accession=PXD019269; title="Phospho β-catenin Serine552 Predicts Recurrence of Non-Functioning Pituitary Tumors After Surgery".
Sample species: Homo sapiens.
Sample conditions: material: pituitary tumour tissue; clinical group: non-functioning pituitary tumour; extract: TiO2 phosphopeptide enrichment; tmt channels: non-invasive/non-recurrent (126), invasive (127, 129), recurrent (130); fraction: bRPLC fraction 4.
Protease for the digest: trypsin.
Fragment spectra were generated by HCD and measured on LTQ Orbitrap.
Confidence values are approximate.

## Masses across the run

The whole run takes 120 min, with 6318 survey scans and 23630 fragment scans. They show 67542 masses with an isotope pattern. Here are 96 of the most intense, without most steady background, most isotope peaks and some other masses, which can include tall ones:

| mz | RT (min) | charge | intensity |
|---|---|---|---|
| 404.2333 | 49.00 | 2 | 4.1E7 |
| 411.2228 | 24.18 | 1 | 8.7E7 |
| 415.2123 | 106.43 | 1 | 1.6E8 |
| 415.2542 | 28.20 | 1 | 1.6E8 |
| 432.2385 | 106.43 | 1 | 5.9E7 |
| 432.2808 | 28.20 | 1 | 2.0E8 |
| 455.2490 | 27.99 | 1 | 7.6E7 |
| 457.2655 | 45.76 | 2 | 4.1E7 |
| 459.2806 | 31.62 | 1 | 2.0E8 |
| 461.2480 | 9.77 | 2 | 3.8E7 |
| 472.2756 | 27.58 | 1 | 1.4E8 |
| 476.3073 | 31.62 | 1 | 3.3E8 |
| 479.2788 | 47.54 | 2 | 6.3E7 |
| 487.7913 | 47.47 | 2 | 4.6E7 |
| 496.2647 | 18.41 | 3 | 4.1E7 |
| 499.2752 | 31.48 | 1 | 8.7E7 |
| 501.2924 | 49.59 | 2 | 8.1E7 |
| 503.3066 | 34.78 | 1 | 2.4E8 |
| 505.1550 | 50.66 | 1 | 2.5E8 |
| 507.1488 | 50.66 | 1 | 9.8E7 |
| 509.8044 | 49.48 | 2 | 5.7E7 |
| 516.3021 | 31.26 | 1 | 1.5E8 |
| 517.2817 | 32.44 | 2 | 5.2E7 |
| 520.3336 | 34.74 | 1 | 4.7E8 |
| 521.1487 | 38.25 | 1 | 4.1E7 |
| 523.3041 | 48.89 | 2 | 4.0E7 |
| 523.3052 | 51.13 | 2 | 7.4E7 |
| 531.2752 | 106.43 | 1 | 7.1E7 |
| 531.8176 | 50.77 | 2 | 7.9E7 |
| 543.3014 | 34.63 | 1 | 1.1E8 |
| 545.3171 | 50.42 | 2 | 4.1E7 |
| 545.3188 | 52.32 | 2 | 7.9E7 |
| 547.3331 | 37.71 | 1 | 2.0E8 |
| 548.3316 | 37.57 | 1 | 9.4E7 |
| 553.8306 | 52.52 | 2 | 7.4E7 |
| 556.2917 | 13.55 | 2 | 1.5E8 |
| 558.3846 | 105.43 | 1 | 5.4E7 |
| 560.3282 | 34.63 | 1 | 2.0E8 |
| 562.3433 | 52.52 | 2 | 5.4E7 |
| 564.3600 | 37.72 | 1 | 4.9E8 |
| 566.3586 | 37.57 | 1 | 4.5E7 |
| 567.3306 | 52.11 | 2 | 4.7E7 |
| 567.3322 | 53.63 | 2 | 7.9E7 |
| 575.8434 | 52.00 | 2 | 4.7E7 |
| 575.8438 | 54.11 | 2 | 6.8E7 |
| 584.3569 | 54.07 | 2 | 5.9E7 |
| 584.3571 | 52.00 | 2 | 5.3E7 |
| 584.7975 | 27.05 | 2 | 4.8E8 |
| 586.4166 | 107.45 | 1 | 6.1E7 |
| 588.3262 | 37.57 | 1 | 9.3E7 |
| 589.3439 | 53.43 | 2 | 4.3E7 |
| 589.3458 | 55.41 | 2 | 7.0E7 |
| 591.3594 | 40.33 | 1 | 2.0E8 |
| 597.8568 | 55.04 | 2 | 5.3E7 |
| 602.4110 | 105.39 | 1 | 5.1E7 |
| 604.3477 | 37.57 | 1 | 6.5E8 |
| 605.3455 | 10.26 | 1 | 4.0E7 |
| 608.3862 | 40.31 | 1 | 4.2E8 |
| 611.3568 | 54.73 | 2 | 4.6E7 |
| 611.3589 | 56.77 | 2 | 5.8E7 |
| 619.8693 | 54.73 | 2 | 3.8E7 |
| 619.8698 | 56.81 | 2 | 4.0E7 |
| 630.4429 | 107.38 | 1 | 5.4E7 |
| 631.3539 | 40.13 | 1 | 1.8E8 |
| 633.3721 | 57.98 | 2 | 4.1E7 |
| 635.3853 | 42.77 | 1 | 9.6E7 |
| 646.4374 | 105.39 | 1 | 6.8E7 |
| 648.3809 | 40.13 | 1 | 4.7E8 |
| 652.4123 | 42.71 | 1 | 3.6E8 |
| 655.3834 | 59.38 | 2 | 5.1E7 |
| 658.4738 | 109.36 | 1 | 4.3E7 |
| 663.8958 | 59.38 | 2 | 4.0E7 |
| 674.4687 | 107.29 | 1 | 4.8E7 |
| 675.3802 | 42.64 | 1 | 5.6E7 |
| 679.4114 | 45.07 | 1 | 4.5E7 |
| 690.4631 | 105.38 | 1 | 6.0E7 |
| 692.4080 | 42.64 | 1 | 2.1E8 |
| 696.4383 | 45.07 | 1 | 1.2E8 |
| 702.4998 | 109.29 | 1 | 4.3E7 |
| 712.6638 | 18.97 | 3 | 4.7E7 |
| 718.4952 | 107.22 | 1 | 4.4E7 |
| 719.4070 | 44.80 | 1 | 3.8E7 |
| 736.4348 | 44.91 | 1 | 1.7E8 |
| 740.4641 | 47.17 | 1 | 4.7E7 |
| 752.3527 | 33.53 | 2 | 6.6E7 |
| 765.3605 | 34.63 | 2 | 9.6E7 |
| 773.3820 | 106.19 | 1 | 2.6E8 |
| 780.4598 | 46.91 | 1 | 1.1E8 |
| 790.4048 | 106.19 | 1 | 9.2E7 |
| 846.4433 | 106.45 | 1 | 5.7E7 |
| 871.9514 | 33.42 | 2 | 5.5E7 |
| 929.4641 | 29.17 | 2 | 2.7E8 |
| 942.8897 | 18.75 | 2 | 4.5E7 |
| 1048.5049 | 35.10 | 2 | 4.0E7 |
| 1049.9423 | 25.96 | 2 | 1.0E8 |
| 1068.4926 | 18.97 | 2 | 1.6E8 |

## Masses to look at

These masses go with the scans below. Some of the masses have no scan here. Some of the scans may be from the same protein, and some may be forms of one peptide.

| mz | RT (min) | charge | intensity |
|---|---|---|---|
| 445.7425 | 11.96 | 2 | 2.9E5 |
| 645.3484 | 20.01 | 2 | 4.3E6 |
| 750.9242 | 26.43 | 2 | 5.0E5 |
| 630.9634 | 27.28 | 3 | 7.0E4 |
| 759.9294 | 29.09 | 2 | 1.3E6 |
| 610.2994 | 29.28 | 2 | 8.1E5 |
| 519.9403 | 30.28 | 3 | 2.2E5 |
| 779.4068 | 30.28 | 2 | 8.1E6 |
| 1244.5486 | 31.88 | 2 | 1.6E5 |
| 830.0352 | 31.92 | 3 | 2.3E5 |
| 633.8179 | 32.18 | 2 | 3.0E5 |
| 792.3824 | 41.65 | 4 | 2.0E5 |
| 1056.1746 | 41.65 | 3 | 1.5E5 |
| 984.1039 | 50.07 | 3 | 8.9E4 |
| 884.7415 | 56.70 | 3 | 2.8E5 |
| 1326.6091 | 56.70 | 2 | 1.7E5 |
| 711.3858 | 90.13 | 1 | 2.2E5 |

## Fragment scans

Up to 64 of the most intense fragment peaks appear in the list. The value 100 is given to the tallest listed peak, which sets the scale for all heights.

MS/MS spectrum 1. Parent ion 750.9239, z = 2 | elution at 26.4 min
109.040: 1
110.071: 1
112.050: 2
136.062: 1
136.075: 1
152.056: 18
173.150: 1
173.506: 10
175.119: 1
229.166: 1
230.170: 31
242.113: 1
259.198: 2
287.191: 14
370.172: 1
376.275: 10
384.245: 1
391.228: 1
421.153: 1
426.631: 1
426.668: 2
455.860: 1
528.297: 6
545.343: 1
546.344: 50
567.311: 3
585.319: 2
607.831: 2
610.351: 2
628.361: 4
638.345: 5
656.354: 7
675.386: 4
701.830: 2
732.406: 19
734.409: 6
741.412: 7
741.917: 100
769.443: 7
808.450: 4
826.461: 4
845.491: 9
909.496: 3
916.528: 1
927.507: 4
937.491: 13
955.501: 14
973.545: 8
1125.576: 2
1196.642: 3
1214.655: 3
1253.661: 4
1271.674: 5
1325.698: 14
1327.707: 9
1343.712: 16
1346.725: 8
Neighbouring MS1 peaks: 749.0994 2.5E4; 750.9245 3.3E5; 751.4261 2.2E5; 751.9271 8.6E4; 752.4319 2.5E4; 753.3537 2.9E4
Fragment ions: [(376.275, "y_1 +K[+229.1629]"), (546.344, "y_3 +P[+15.9949]G"), (675.386, "y_4 +E"), (732.406, "y_5 +G"), (845.491, "y_6 +L"), (916.528, "y_7 +A"), (973.545, "y_8 +G"), (1214.655, "y_10 +P[+15.9949]Q"), (607.831, "y_10²⁺"), (287.191, "b_1 +[+229.1629]-G"), (528.297, "b_3 +P[+15.9949]Q"), (585.319, "b_4 +G"), (656.354, "b_5 +A"), (769.443, "b_6 +L"), (826.461, "b_7 +G"), (955.501, "b_8 +E"), (1125.576, "b_10 +P[+15.9949]G"), (1196.642, "y_10-H2O"), (567.311, "b_4-H2O"), (638.345, "b_5-H2O"), (808.450, "b_7-H2O"), (937.491, "b_8-H2O"), (259.198, "a_1"), (628.361, "a_5"), (927.507, "a_8"), (741.917, "precursor-H2O²⁺"), (242.113, "int(P[+15.9949]Q)"), (370.172, "int(P[+15.9949]QGA)"), (230.170, "cleaved tag")]
Ranking:
1. [+229.1629]-GP[+15.9949]QGALGEP[+15.9949]GK[+229.1629] 60%

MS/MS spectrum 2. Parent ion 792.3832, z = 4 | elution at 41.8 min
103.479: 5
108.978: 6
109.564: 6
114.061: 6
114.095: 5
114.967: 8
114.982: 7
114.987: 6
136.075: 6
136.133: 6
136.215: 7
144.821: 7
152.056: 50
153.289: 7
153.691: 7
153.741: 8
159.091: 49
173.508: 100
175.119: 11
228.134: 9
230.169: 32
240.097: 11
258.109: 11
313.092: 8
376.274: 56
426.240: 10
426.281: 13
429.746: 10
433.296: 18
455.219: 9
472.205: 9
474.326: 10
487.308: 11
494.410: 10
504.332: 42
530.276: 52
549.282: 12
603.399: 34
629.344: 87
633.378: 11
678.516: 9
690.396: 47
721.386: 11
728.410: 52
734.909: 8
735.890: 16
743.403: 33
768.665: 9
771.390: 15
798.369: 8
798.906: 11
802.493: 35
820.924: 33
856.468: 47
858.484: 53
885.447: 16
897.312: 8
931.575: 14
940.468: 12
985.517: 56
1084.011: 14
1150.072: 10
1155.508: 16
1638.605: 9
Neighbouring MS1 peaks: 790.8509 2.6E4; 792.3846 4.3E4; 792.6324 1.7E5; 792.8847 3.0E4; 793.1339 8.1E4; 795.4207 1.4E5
Fragment ions: [(376.274, "y_1 +K[+229.1629]"), (504.332, "y_2 +Q"), (633.378, "y_3 +E"), (690.396, "y_4 +G"), (858.484, "y_6 +PA"), (429.746, "y_6²⁺"), (735.890, "y_11²⁺"), (530.276, "b_3 +[+229.1629]-GQD"), (629.344, "b_4 +V"), (728.410, "b_5 +V"), (856.468, "b_6 +Q"), (985.517, "b_7 +E"), (487.308, "y_2-NH3"), (820.924, "y_13-H3PO4²⁺"), (885.447, "y_14-H3PO4²⁺"), (228.134, "int(VQ)"), (240.097, "int(QE-H2O)"), (258.109, "int(QE)"), (159.091, "imm. W"), (230.169, "cleaved tag")]
Ranking:
1. [+229.1629]-GQDVVQEWQETS[+79.9663]PTREEPAGEQK[+229.1629] 90%
2. [+229.1629]-GQDVVQEWQET[+79.9663]SPTREEPAGEQK[+229.1629] 5%

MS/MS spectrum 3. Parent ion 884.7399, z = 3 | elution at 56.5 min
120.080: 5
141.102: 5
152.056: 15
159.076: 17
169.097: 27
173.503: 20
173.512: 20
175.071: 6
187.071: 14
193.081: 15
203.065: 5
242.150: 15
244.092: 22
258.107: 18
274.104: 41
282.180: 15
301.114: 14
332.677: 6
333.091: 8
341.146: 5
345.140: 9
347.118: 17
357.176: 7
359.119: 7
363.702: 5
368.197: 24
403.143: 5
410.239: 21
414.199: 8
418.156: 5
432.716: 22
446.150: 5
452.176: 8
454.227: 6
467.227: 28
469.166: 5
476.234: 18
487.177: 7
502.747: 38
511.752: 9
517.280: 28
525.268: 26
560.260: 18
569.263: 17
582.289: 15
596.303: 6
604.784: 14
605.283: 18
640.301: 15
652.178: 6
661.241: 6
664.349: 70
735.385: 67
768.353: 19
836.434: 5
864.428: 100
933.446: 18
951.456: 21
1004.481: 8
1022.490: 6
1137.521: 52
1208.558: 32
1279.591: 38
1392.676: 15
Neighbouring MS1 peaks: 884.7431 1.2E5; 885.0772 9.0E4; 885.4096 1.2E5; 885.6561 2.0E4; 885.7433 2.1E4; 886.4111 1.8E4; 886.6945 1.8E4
Fragment ions: [(193.081, "y_2 +SS"), (517.280, "b_3 +[+229.1629]-GTE"), (664.349, "b_4 +F"), (735.385, "b_5 +A"), (864.428, "b_6 +E"), (951.456, "b_7 +S"), (1022.490, "b_8 +A"), (1137.521, "b_9 +D"), (1208.558, "b_10 +A"), (1279.591, "b_11 +A"), (1392.676, "b_12 +L"), (175.071, "y_2-H2O"), (347.118, "y_4-H2O"), (418.156, "y_5-H2O"), (661.241, "y_7-H2O"), (933.446, "b_7-H2O"), (1004.481, "b_8-H2O"), (836.434, "a_6"), (141.102, "int(PA-CO)"), (159.076, "int(SA)"), (169.097, "int(PA)"), (187.071, "int(AD)"), (203.065, "int(DS)"), (242.150, "int(LQ)"), (244.092, "int(QD)"), (258.107, "int(ADA)"), (274.104, "int(SAD)"), (282.180, "int(PAL)"), (301.114, "int(QGD)"), (341.146, "int(GDPA)"), (345.140, "int(SADA)"), (357.176, "int(LQD)"), (359.119, "int(DAGD)"), (403.143, "int(ESAD)"), (410.239, "int(PALQ)"), (414.199, "int(LQGD)"), (525.268, "int(PALQD)"), (596.303, "int(PALQDA)"), (120.080, "imm. F")]
Ranking:
1. [+229.1629]-GTEFAESADAALQGDPALQDAGDSS 90%

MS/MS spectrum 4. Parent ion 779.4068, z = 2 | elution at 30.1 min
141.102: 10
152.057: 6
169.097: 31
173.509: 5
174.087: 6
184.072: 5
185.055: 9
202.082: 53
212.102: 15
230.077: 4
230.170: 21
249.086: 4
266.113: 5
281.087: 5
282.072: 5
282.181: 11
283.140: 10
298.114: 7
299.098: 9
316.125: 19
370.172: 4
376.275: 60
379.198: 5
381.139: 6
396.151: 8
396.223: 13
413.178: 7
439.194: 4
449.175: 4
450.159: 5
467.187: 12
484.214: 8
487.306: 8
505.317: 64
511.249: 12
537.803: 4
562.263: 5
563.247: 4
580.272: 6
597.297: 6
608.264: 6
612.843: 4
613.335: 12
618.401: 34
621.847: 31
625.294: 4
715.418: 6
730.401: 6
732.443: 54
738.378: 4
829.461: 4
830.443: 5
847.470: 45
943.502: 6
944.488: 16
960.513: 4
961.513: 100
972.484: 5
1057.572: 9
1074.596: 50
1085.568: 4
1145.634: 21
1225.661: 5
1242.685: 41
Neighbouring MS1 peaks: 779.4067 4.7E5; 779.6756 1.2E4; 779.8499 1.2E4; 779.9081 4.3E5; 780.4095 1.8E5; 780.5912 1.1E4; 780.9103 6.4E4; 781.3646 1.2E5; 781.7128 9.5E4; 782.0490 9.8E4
Fragment ions: [(376.275, "y_1 +K[+229.1629]"), (505.317, "y_2 +E"), (618.401, "y_3 +L"), (732.443, "y_4 +N"), (847.470, "y_5 +D"), (961.513, "y_6 +N"), (1074.596, "y_7 +L"), (537.803, "y_7²⁺"), (1145.634, "y_8 +A"), (1242.685, "y_9 +P"), (621.847, "y_9²⁺"), (202.082, "b_2 +NS"), (316.125, "b_3 +N"), (413.178, "b_4 +P"), (484.214, "b_5 +A"), (597.297, "b_6 +L"), (487.306, "y_2-H2O"), (715.418, "y_4-NH3"), (829.461, "y_5-H2O"), (830.443, "y_5-NH3"), (943.502, "y_6-H2O"), (944.488, "y_6-NH3"), (1057.572, "y_7-NH3"), (1225.661, "y_9-NH3"), (612.843, "y_9-H2O²⁺"), (613.335, "y_9-NH3²⁺"), (184.072, "b_2-H2O"), (185.055, "b_2-NH3"), (298.114, "b_3-H2O"), (299.098, "b_3-NH3"), (396.151, "b_4-NH3"), (467.187, "b_5-NH3"), (580.272, "b_6-NH3"), (174.087, "a_2"), (141.102, "int(PA-CO)"), (169.097, "int(PA)"), (212.102, "int(NP)"), (230.077, "int(ND)"), (282.181, "int(PAL)"), (283.140, "int(NPA)"), (370.172, "int(SNPA)"), (396.223, "int(NPAL)"), (511.249, "int(PALND)"), (625.294, "int(PALNDN)"), (230.170, "cleaved tag")]
Ranking:
1. NSNPALNDNLEK[+229.1629] 99%

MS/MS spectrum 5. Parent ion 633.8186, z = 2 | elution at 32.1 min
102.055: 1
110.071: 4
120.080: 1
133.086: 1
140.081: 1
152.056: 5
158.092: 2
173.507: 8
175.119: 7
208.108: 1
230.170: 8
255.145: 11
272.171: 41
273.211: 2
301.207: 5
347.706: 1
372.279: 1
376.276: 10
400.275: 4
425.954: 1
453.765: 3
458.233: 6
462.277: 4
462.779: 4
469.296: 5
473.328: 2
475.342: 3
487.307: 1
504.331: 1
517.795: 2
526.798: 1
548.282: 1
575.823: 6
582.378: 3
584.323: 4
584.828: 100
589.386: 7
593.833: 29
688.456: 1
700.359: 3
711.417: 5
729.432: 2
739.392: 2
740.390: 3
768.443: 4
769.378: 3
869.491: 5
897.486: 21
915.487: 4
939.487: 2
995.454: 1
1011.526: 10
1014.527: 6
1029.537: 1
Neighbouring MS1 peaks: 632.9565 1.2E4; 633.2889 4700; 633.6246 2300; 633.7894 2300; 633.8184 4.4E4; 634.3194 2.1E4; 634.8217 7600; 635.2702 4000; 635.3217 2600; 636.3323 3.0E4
Fragment ions: [(175.119, "y_1 +R"), (272.171, "y_2 +P"), (458.233, "y_4 +GE"), (700.359, "y_6 +LE"), (301.207, "b_1 +[+229.1629]-A"), (400.275, "b_2 +V"), (995.454, "b_7"), (158.092, "y_1-NH3"), (255.145, "y_2-NH3"), (769.378, "y_7-H3PO4"), (469.296, "b_3-H3PO4"), (582.378, "b_4-H3PO4"), (711.417, "b_5-H3PO4"), (768.443, "b_6-H3PO4"), (897.486, "b_7-H3PO4"), (273.211, "a_1"), (372.279, "a_2"), (584.828, "precursor-H3PO4²⁺"), (102.055, "imm. E"), (230.170, "cleaved tag")]
Ranking:
1. [+229.1629]-AVS[+79.9663]LEGEPR 99%

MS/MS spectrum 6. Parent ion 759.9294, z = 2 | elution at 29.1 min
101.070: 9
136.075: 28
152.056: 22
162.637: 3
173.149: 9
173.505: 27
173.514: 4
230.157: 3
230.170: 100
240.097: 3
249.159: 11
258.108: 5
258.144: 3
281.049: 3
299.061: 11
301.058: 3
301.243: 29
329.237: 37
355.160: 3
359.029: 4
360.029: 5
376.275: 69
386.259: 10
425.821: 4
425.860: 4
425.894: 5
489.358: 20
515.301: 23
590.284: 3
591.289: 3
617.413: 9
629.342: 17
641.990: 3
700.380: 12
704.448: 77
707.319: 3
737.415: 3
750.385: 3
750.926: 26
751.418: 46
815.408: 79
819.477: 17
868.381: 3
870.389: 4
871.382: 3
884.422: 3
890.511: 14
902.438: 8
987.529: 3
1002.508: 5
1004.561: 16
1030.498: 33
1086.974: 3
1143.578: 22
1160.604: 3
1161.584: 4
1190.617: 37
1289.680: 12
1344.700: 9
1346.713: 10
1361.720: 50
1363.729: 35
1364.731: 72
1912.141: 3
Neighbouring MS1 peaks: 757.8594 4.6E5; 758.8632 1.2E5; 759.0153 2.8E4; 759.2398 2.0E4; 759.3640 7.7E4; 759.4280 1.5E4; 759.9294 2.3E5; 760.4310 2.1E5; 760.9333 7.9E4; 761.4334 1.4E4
Fragment ions: [(376.275, "y_1 +K[+229.1629]"), (489.358, "y_2 +I"), (617.413, "y_3 +Q"), (704.448, "y_4 +S"), (819.477, "y_5 +D"), (890.511, "y_6 +A"), (1004.561, "y_7 +N"), (1190.617, "y_9 +GE"), (329.237, "b_1 +[+229.1629]-V"), (386.259, "b_2 +G"), (515.301, "b_3 +E"), (629.342, "b_4 +N"), (700.380, "b_5 +A"), (815.408, "b_6 +D"), (902.438, "b_7 +S"), (1030.498, "b_8 +Q"), (1143.578, "b_9 +I"), (987.529, "y_7-NH3"), (884.422, "b_7-H2O"), (301.243, "a_1"), (1002.508, "a_8"), (750.926, "precursor-H2O²⁺"), (751.418, "precursor-NH3²⁺"), (101.070, "imm. Q"), (230.170, "cleaved tag")]
Ranking:
1. [+229.1629]-VGENADSQIK[+229.1629] 99%

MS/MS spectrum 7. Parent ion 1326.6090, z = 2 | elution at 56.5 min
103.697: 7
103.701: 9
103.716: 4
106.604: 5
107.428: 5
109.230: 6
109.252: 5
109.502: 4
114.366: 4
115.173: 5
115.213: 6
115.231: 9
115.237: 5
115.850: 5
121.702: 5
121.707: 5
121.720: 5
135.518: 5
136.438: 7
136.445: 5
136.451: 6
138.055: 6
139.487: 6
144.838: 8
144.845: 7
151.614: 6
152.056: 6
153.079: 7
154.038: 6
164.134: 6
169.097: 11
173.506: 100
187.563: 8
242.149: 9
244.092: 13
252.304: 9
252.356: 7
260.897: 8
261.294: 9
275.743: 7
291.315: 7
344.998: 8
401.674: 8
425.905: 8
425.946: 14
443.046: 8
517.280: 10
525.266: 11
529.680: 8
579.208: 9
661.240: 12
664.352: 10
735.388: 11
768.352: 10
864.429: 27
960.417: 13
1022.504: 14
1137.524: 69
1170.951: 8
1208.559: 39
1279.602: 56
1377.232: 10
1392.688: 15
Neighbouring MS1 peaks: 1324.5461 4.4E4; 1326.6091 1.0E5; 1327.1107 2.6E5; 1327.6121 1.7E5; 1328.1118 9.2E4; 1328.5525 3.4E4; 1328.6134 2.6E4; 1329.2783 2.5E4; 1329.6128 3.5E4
The same neutral mass as scan 3, in a different charge state and at about the same time. Recurring here: scan 3's b_4, b_5, b_6, b_8, b_9, b_10, b_11 and b_12.
Fragment ions: [(960.417, "y_10"), (517.280, "b_3 +[+229.1629]-GTE"), (664.352, "b_4 +F"), (735.388, "b_5 +A"), (864.429, "b_6 +E"), (1022.504, "b_8 +SA"), (1137.524, "b_9 +D"), (1208.559, "b_10 +A"), (1279.602, "b_11 +A"), (1392.688, "b_12 +L"), (661.240, "y_7-H2O"), (244.092, "int(DAG)"), (525.266, "int(PALQD)")]
Ranking:
1. [+229.1629]-GTEFAESADAALQGDPALQDAGDSS 90%

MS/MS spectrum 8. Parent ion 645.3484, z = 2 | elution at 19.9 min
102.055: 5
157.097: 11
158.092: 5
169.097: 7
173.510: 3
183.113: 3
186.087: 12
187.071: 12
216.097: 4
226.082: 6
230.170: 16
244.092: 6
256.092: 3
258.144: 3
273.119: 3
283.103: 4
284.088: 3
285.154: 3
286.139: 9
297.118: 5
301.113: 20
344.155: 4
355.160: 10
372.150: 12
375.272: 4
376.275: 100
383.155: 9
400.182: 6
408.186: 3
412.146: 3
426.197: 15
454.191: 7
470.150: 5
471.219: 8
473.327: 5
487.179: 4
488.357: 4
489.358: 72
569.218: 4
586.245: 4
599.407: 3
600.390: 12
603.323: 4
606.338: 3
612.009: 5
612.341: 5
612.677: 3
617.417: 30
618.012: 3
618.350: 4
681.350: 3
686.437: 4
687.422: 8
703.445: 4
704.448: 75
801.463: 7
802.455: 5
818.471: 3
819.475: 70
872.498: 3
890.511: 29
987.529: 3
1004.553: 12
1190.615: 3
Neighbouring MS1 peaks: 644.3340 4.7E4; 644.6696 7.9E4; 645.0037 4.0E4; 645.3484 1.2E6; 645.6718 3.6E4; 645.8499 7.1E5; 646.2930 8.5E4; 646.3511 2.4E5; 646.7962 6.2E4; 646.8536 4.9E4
Compared with scan 6, the neutral mass is about 229.16 Da lighter. Shared peaks include that scan's y_1, y_2, y_3, y_4, y_5, y_6, y_7 and y_9. Shifted by that mass: that scan's b_2 to 157.097, b_3 to 286.139, b_4 to 400.182, b_5 to 471.219, b_6 to 586.245.
Fragment ions: [(376.275, "y_1 +K[+229.1629]"), (489.358, "y_2 +I"), (617.417, "y_3 +Q"), (704.448, "y_4 +S"), (819.475, "y_5 +D"), (890.511, "y_6 +A"), (1004.553, "y_7 +N"), (1190.615, "y_9 +GE"), (157.097, "b_2 +VG"), (286.139, "b_3 +E"), (400.182, "b_4 +N"), (471.219, "b_5 +A"), (586.245, "b_6 +D"), (599.407, "y_3-H2O"), (600.390, "y_3-NH3"), (686.437, "y_4-H2O"), (687.422, "y_4-NH3"), (801.463, "y_5-H2O"), (802.455, "y_5-NH3"), (872.498, "y_6-H2O"), (987.529, "y_7-NH3"), (383.155, "b_4-NH3"), (454.191, "b_5-NH3"), (569.218, "b_6-NH3"), (258.144, "a_3"), (158.092, "int(NA-CO)"), (186.087, "int(NA)"), (187.071, "int(GE)"), (216.097, "int(SQ)"), (226.082, "int(EN-H2O)"), (244.092, "int(EN)"), (283.103, "int(GEN-H2O)"), (301.113, "int(GEN)"), (372.150, "int(GENA)"), (102.055, "imm. E"), (230.170, "cleaved tag")]
Ranking:
1. VGENADSQIK[+229.1629] 99%

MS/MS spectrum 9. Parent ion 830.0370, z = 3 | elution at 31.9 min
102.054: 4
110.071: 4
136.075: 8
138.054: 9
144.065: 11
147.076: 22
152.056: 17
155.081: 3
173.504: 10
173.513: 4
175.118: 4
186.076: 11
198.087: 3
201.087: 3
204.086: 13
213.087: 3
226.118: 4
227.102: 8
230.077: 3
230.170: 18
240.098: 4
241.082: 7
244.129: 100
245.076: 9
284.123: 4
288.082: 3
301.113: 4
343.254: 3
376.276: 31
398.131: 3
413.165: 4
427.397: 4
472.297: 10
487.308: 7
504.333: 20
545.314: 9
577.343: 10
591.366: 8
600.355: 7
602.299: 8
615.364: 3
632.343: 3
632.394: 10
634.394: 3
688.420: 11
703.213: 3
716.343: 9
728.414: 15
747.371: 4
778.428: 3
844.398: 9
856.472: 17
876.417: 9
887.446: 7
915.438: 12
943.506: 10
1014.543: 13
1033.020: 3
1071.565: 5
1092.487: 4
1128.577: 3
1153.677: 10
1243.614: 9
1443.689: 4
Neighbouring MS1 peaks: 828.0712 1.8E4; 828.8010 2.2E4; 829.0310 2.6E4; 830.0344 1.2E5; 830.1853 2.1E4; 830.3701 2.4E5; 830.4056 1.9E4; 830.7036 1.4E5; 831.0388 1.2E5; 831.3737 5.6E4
Fragment ions: [(147.076, "y_1 +Q"), (244.129, "y_2 +P"), (343.254, "b_1 +[+229.1629]-L"), (472.297, "b_2 +E"), (600.355, "b_3 +Q"), (728.414, "b_4 +Q"), (856.472, "b_5 +Q"), (943.506, "b_6 +S"), (1014.543, "b_7 +A"), (1071.565, "b_8 +G"), (1128.577, "b_9 +G"), (1243.614, "b_10 +D"), (1443.689, "b_12 +AE"), (226.118, "y_2-H2O"), (227.102, "y_2-NH3"), (230.077, "int(GGD)"), (288.082, "int(GDD)"), (301.113, "int(AGGD)"), (102.054, "imm. E"), (230.170, "cleaved tag")]
Ranking:
1. [+229.1629]-LEQQQSAGGDAEGGGDDGDEVPQ 99%

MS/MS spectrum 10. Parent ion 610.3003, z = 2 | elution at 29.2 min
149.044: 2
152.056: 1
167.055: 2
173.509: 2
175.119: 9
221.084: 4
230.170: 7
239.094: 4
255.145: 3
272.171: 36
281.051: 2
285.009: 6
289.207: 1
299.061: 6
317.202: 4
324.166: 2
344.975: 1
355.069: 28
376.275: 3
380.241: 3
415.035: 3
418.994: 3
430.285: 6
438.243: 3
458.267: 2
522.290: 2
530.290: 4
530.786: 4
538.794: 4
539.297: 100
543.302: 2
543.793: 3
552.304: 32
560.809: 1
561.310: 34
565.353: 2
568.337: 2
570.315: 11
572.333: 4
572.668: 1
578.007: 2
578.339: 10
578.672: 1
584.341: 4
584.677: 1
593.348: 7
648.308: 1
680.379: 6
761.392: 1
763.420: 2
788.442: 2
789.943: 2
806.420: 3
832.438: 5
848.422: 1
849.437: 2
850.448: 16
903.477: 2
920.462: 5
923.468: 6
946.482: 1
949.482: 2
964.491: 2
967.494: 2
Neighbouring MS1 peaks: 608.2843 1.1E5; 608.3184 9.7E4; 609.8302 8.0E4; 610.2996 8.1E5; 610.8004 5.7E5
Fragment ions: [(175.119, "y_1 +R"), (272.171, "y_2 +P"), (317.202, "b_1 +[+229.1629]-S"), (430.285, "b_2 +L"), (593.348, "b_3 +Y"), (680.379, "b_4 +S"), (255.145, "y_2-NH3"), (763.420, "b_5-H2O"), (850.448, "b_6-H3PO4"), (289.207, "a_1"), (565.353, "a_3"), (561.310, "precursor-H3PO4²⁺"), (230.170, "cleaved tag")]
Ranking:
1. [+229.1629]-SLYSTS[+79.9663]PR 90%

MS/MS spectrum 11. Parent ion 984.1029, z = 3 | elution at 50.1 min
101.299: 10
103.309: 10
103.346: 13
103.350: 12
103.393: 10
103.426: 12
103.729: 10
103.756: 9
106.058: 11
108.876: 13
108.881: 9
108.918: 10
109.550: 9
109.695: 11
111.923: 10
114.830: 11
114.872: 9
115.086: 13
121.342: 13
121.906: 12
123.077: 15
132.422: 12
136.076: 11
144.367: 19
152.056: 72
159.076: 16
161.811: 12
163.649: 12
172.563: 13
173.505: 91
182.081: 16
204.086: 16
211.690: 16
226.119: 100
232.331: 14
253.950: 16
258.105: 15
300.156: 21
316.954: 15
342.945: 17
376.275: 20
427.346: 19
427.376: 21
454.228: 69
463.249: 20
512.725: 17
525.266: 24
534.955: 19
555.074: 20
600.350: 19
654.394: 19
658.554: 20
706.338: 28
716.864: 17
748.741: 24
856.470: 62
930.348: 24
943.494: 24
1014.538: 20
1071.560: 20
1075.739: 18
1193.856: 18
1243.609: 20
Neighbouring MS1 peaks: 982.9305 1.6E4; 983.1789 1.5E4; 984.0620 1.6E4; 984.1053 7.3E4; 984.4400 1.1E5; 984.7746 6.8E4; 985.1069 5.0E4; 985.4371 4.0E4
Compared with scan 9, the neutral mass is about 462.20 Da heavier. The peaks in common include scan 9's b_3, b_5, b_6, b_7, b_8 and b_10. Moved by the same mass: scan 9's y_2 to 706.338 (y_6 here).
Fragment ions: [(182.081, "y_1 +Y"), (706.338, "y_6"), (600.350, "b_3 +[+229.1629]-LEQ"), (856.470, "b_5 +QQ"), (943.494, "b_6 +S"), (1014.538, "b_7 +A"), (1071.560, "b_8 +G"), (1243.609, "b_10 +GD"), (136.076, "imm. Y")]
Ranking:
1. [+229.1629]-LEQQQSAGGDAEGGGDDGDEVPQIDAY 90%

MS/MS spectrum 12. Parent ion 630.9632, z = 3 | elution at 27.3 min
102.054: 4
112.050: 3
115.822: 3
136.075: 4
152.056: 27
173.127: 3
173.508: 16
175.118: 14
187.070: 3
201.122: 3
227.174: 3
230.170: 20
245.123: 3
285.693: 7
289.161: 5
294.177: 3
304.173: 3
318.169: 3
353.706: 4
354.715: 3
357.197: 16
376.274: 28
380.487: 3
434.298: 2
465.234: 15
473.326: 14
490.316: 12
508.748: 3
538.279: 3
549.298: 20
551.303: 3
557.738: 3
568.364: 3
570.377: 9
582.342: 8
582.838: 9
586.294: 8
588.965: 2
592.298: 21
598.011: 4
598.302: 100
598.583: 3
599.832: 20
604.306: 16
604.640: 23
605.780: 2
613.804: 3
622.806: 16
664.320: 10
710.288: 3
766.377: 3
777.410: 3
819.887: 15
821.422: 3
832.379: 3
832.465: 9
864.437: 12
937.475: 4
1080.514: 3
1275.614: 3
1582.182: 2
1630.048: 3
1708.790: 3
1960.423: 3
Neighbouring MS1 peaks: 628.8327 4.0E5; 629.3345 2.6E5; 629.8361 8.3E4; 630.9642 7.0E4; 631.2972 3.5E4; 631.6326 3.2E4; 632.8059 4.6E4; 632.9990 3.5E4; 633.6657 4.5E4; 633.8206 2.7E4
Fragment ions: [(175.118, "y_1 +R"), (549.298, "y_5"), (664.320, "y_6 +D"), (777.410, "y_7 +L"), (864.437, "y_8 +S"), (1080.514, "y_10 +TD"), (294.177, "b_3²⁺ +[+229.1629]-SNR"), (557.738, "b_8²⁺"), (245.123, "y_2-NH3"), (357.197, "b_5-H3PO4²⁺"), (465.234, "b_7-H3PO4²⁺"), (508.748, "b_8-H3PO4²⁺"), (622.806, "b_10-H3PO4²⁺"), (766.377, "b_13-H3PO4²⁺"), (598.302, "precursor-H3PO4³⁺"), (230.170, "cleaved tag")]
Ranking:
1. [+229.1629]-SNRGS[+79.9663]TDSLDSLSSR 95%
2. [+229.1629]-S[+79.9663]NRGSTDSLDSLSSR 5%

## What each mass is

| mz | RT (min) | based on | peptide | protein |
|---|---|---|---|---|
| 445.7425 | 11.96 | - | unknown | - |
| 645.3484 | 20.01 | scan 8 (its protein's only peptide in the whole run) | VGENADSQIK[+229.1629] | H1-0 (rests on one peptide) |
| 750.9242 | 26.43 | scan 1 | [+229.1629]-GP[+15.9949]QGALGEP[+15.9949]GK[+229.1629] (uncertain) | COL6A2, if the peptide is right |
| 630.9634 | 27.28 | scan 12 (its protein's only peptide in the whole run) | [+229.1629]-SNRGS[+79.9663]TDSLDSLSSR (site uncertain) | PPP1R9A (rests on one peptide) |
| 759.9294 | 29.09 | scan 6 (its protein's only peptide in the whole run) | [+229.1629]-VGENADSQIK[+229.1629] | H1-0 (rests on one peptide) |
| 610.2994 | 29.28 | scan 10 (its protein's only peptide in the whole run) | [+229.1629]-SLYSTS[+79.9663]PR | GRIP1 (rests on one peptide) |
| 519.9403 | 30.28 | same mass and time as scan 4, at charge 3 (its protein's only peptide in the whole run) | NSNPALNDNLEK[+229.1629] | CLIC1 (rests on one peptide) |
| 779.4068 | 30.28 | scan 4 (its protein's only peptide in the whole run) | NSNPALNDNLEK[+229.1629] | CLIC1 (rests on one peptide) |
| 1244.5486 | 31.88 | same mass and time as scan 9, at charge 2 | [+229.1629]-LEQQQSAGGDAEGGGDDGDEVPQ | CKAP5 |
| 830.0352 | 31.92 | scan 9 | [+229.1629]-LEQQQSAGGDAEGGGDDGDEVPQ | CKAP5 |
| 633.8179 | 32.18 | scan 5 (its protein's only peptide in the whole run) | [+229.1629]-AVS[+79.9663]LEGEPR | DLG2 (rests on one peptide) |
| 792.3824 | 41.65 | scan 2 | [+229.1629]-GQDVVQEWQETS[+79.9663]PTREEPAGEQK[+229.1629] (site uncertain) | MAP1A |
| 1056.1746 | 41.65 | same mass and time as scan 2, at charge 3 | [+229.1629]-GQDVVQEWQETS[+79.9663]PTREEPAGEQK[+229.1629] (site uncertain) | MAP1A |
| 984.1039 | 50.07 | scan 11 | [+229.1629]-LEQQQSAGGDAEGGGDDGDEVPQIDAY | CKAP5 |
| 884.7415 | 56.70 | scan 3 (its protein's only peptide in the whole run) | [+229.1629]-GTEFAESADAALQGDPALQDAGDSS | GYPC (rests on one peptide) |
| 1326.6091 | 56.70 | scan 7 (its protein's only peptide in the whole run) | [+229.1629]-GTEFAESADAALQGDPALQDAGDSS | GYPC (rests on one peptide) |
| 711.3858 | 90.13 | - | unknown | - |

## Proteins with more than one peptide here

- Scans 9 and 11: 2 peptides of Cytoskeleton-associated protein 5 (CKAP5, Q14008). These scans cover residues 242-268 of its 2032 residues.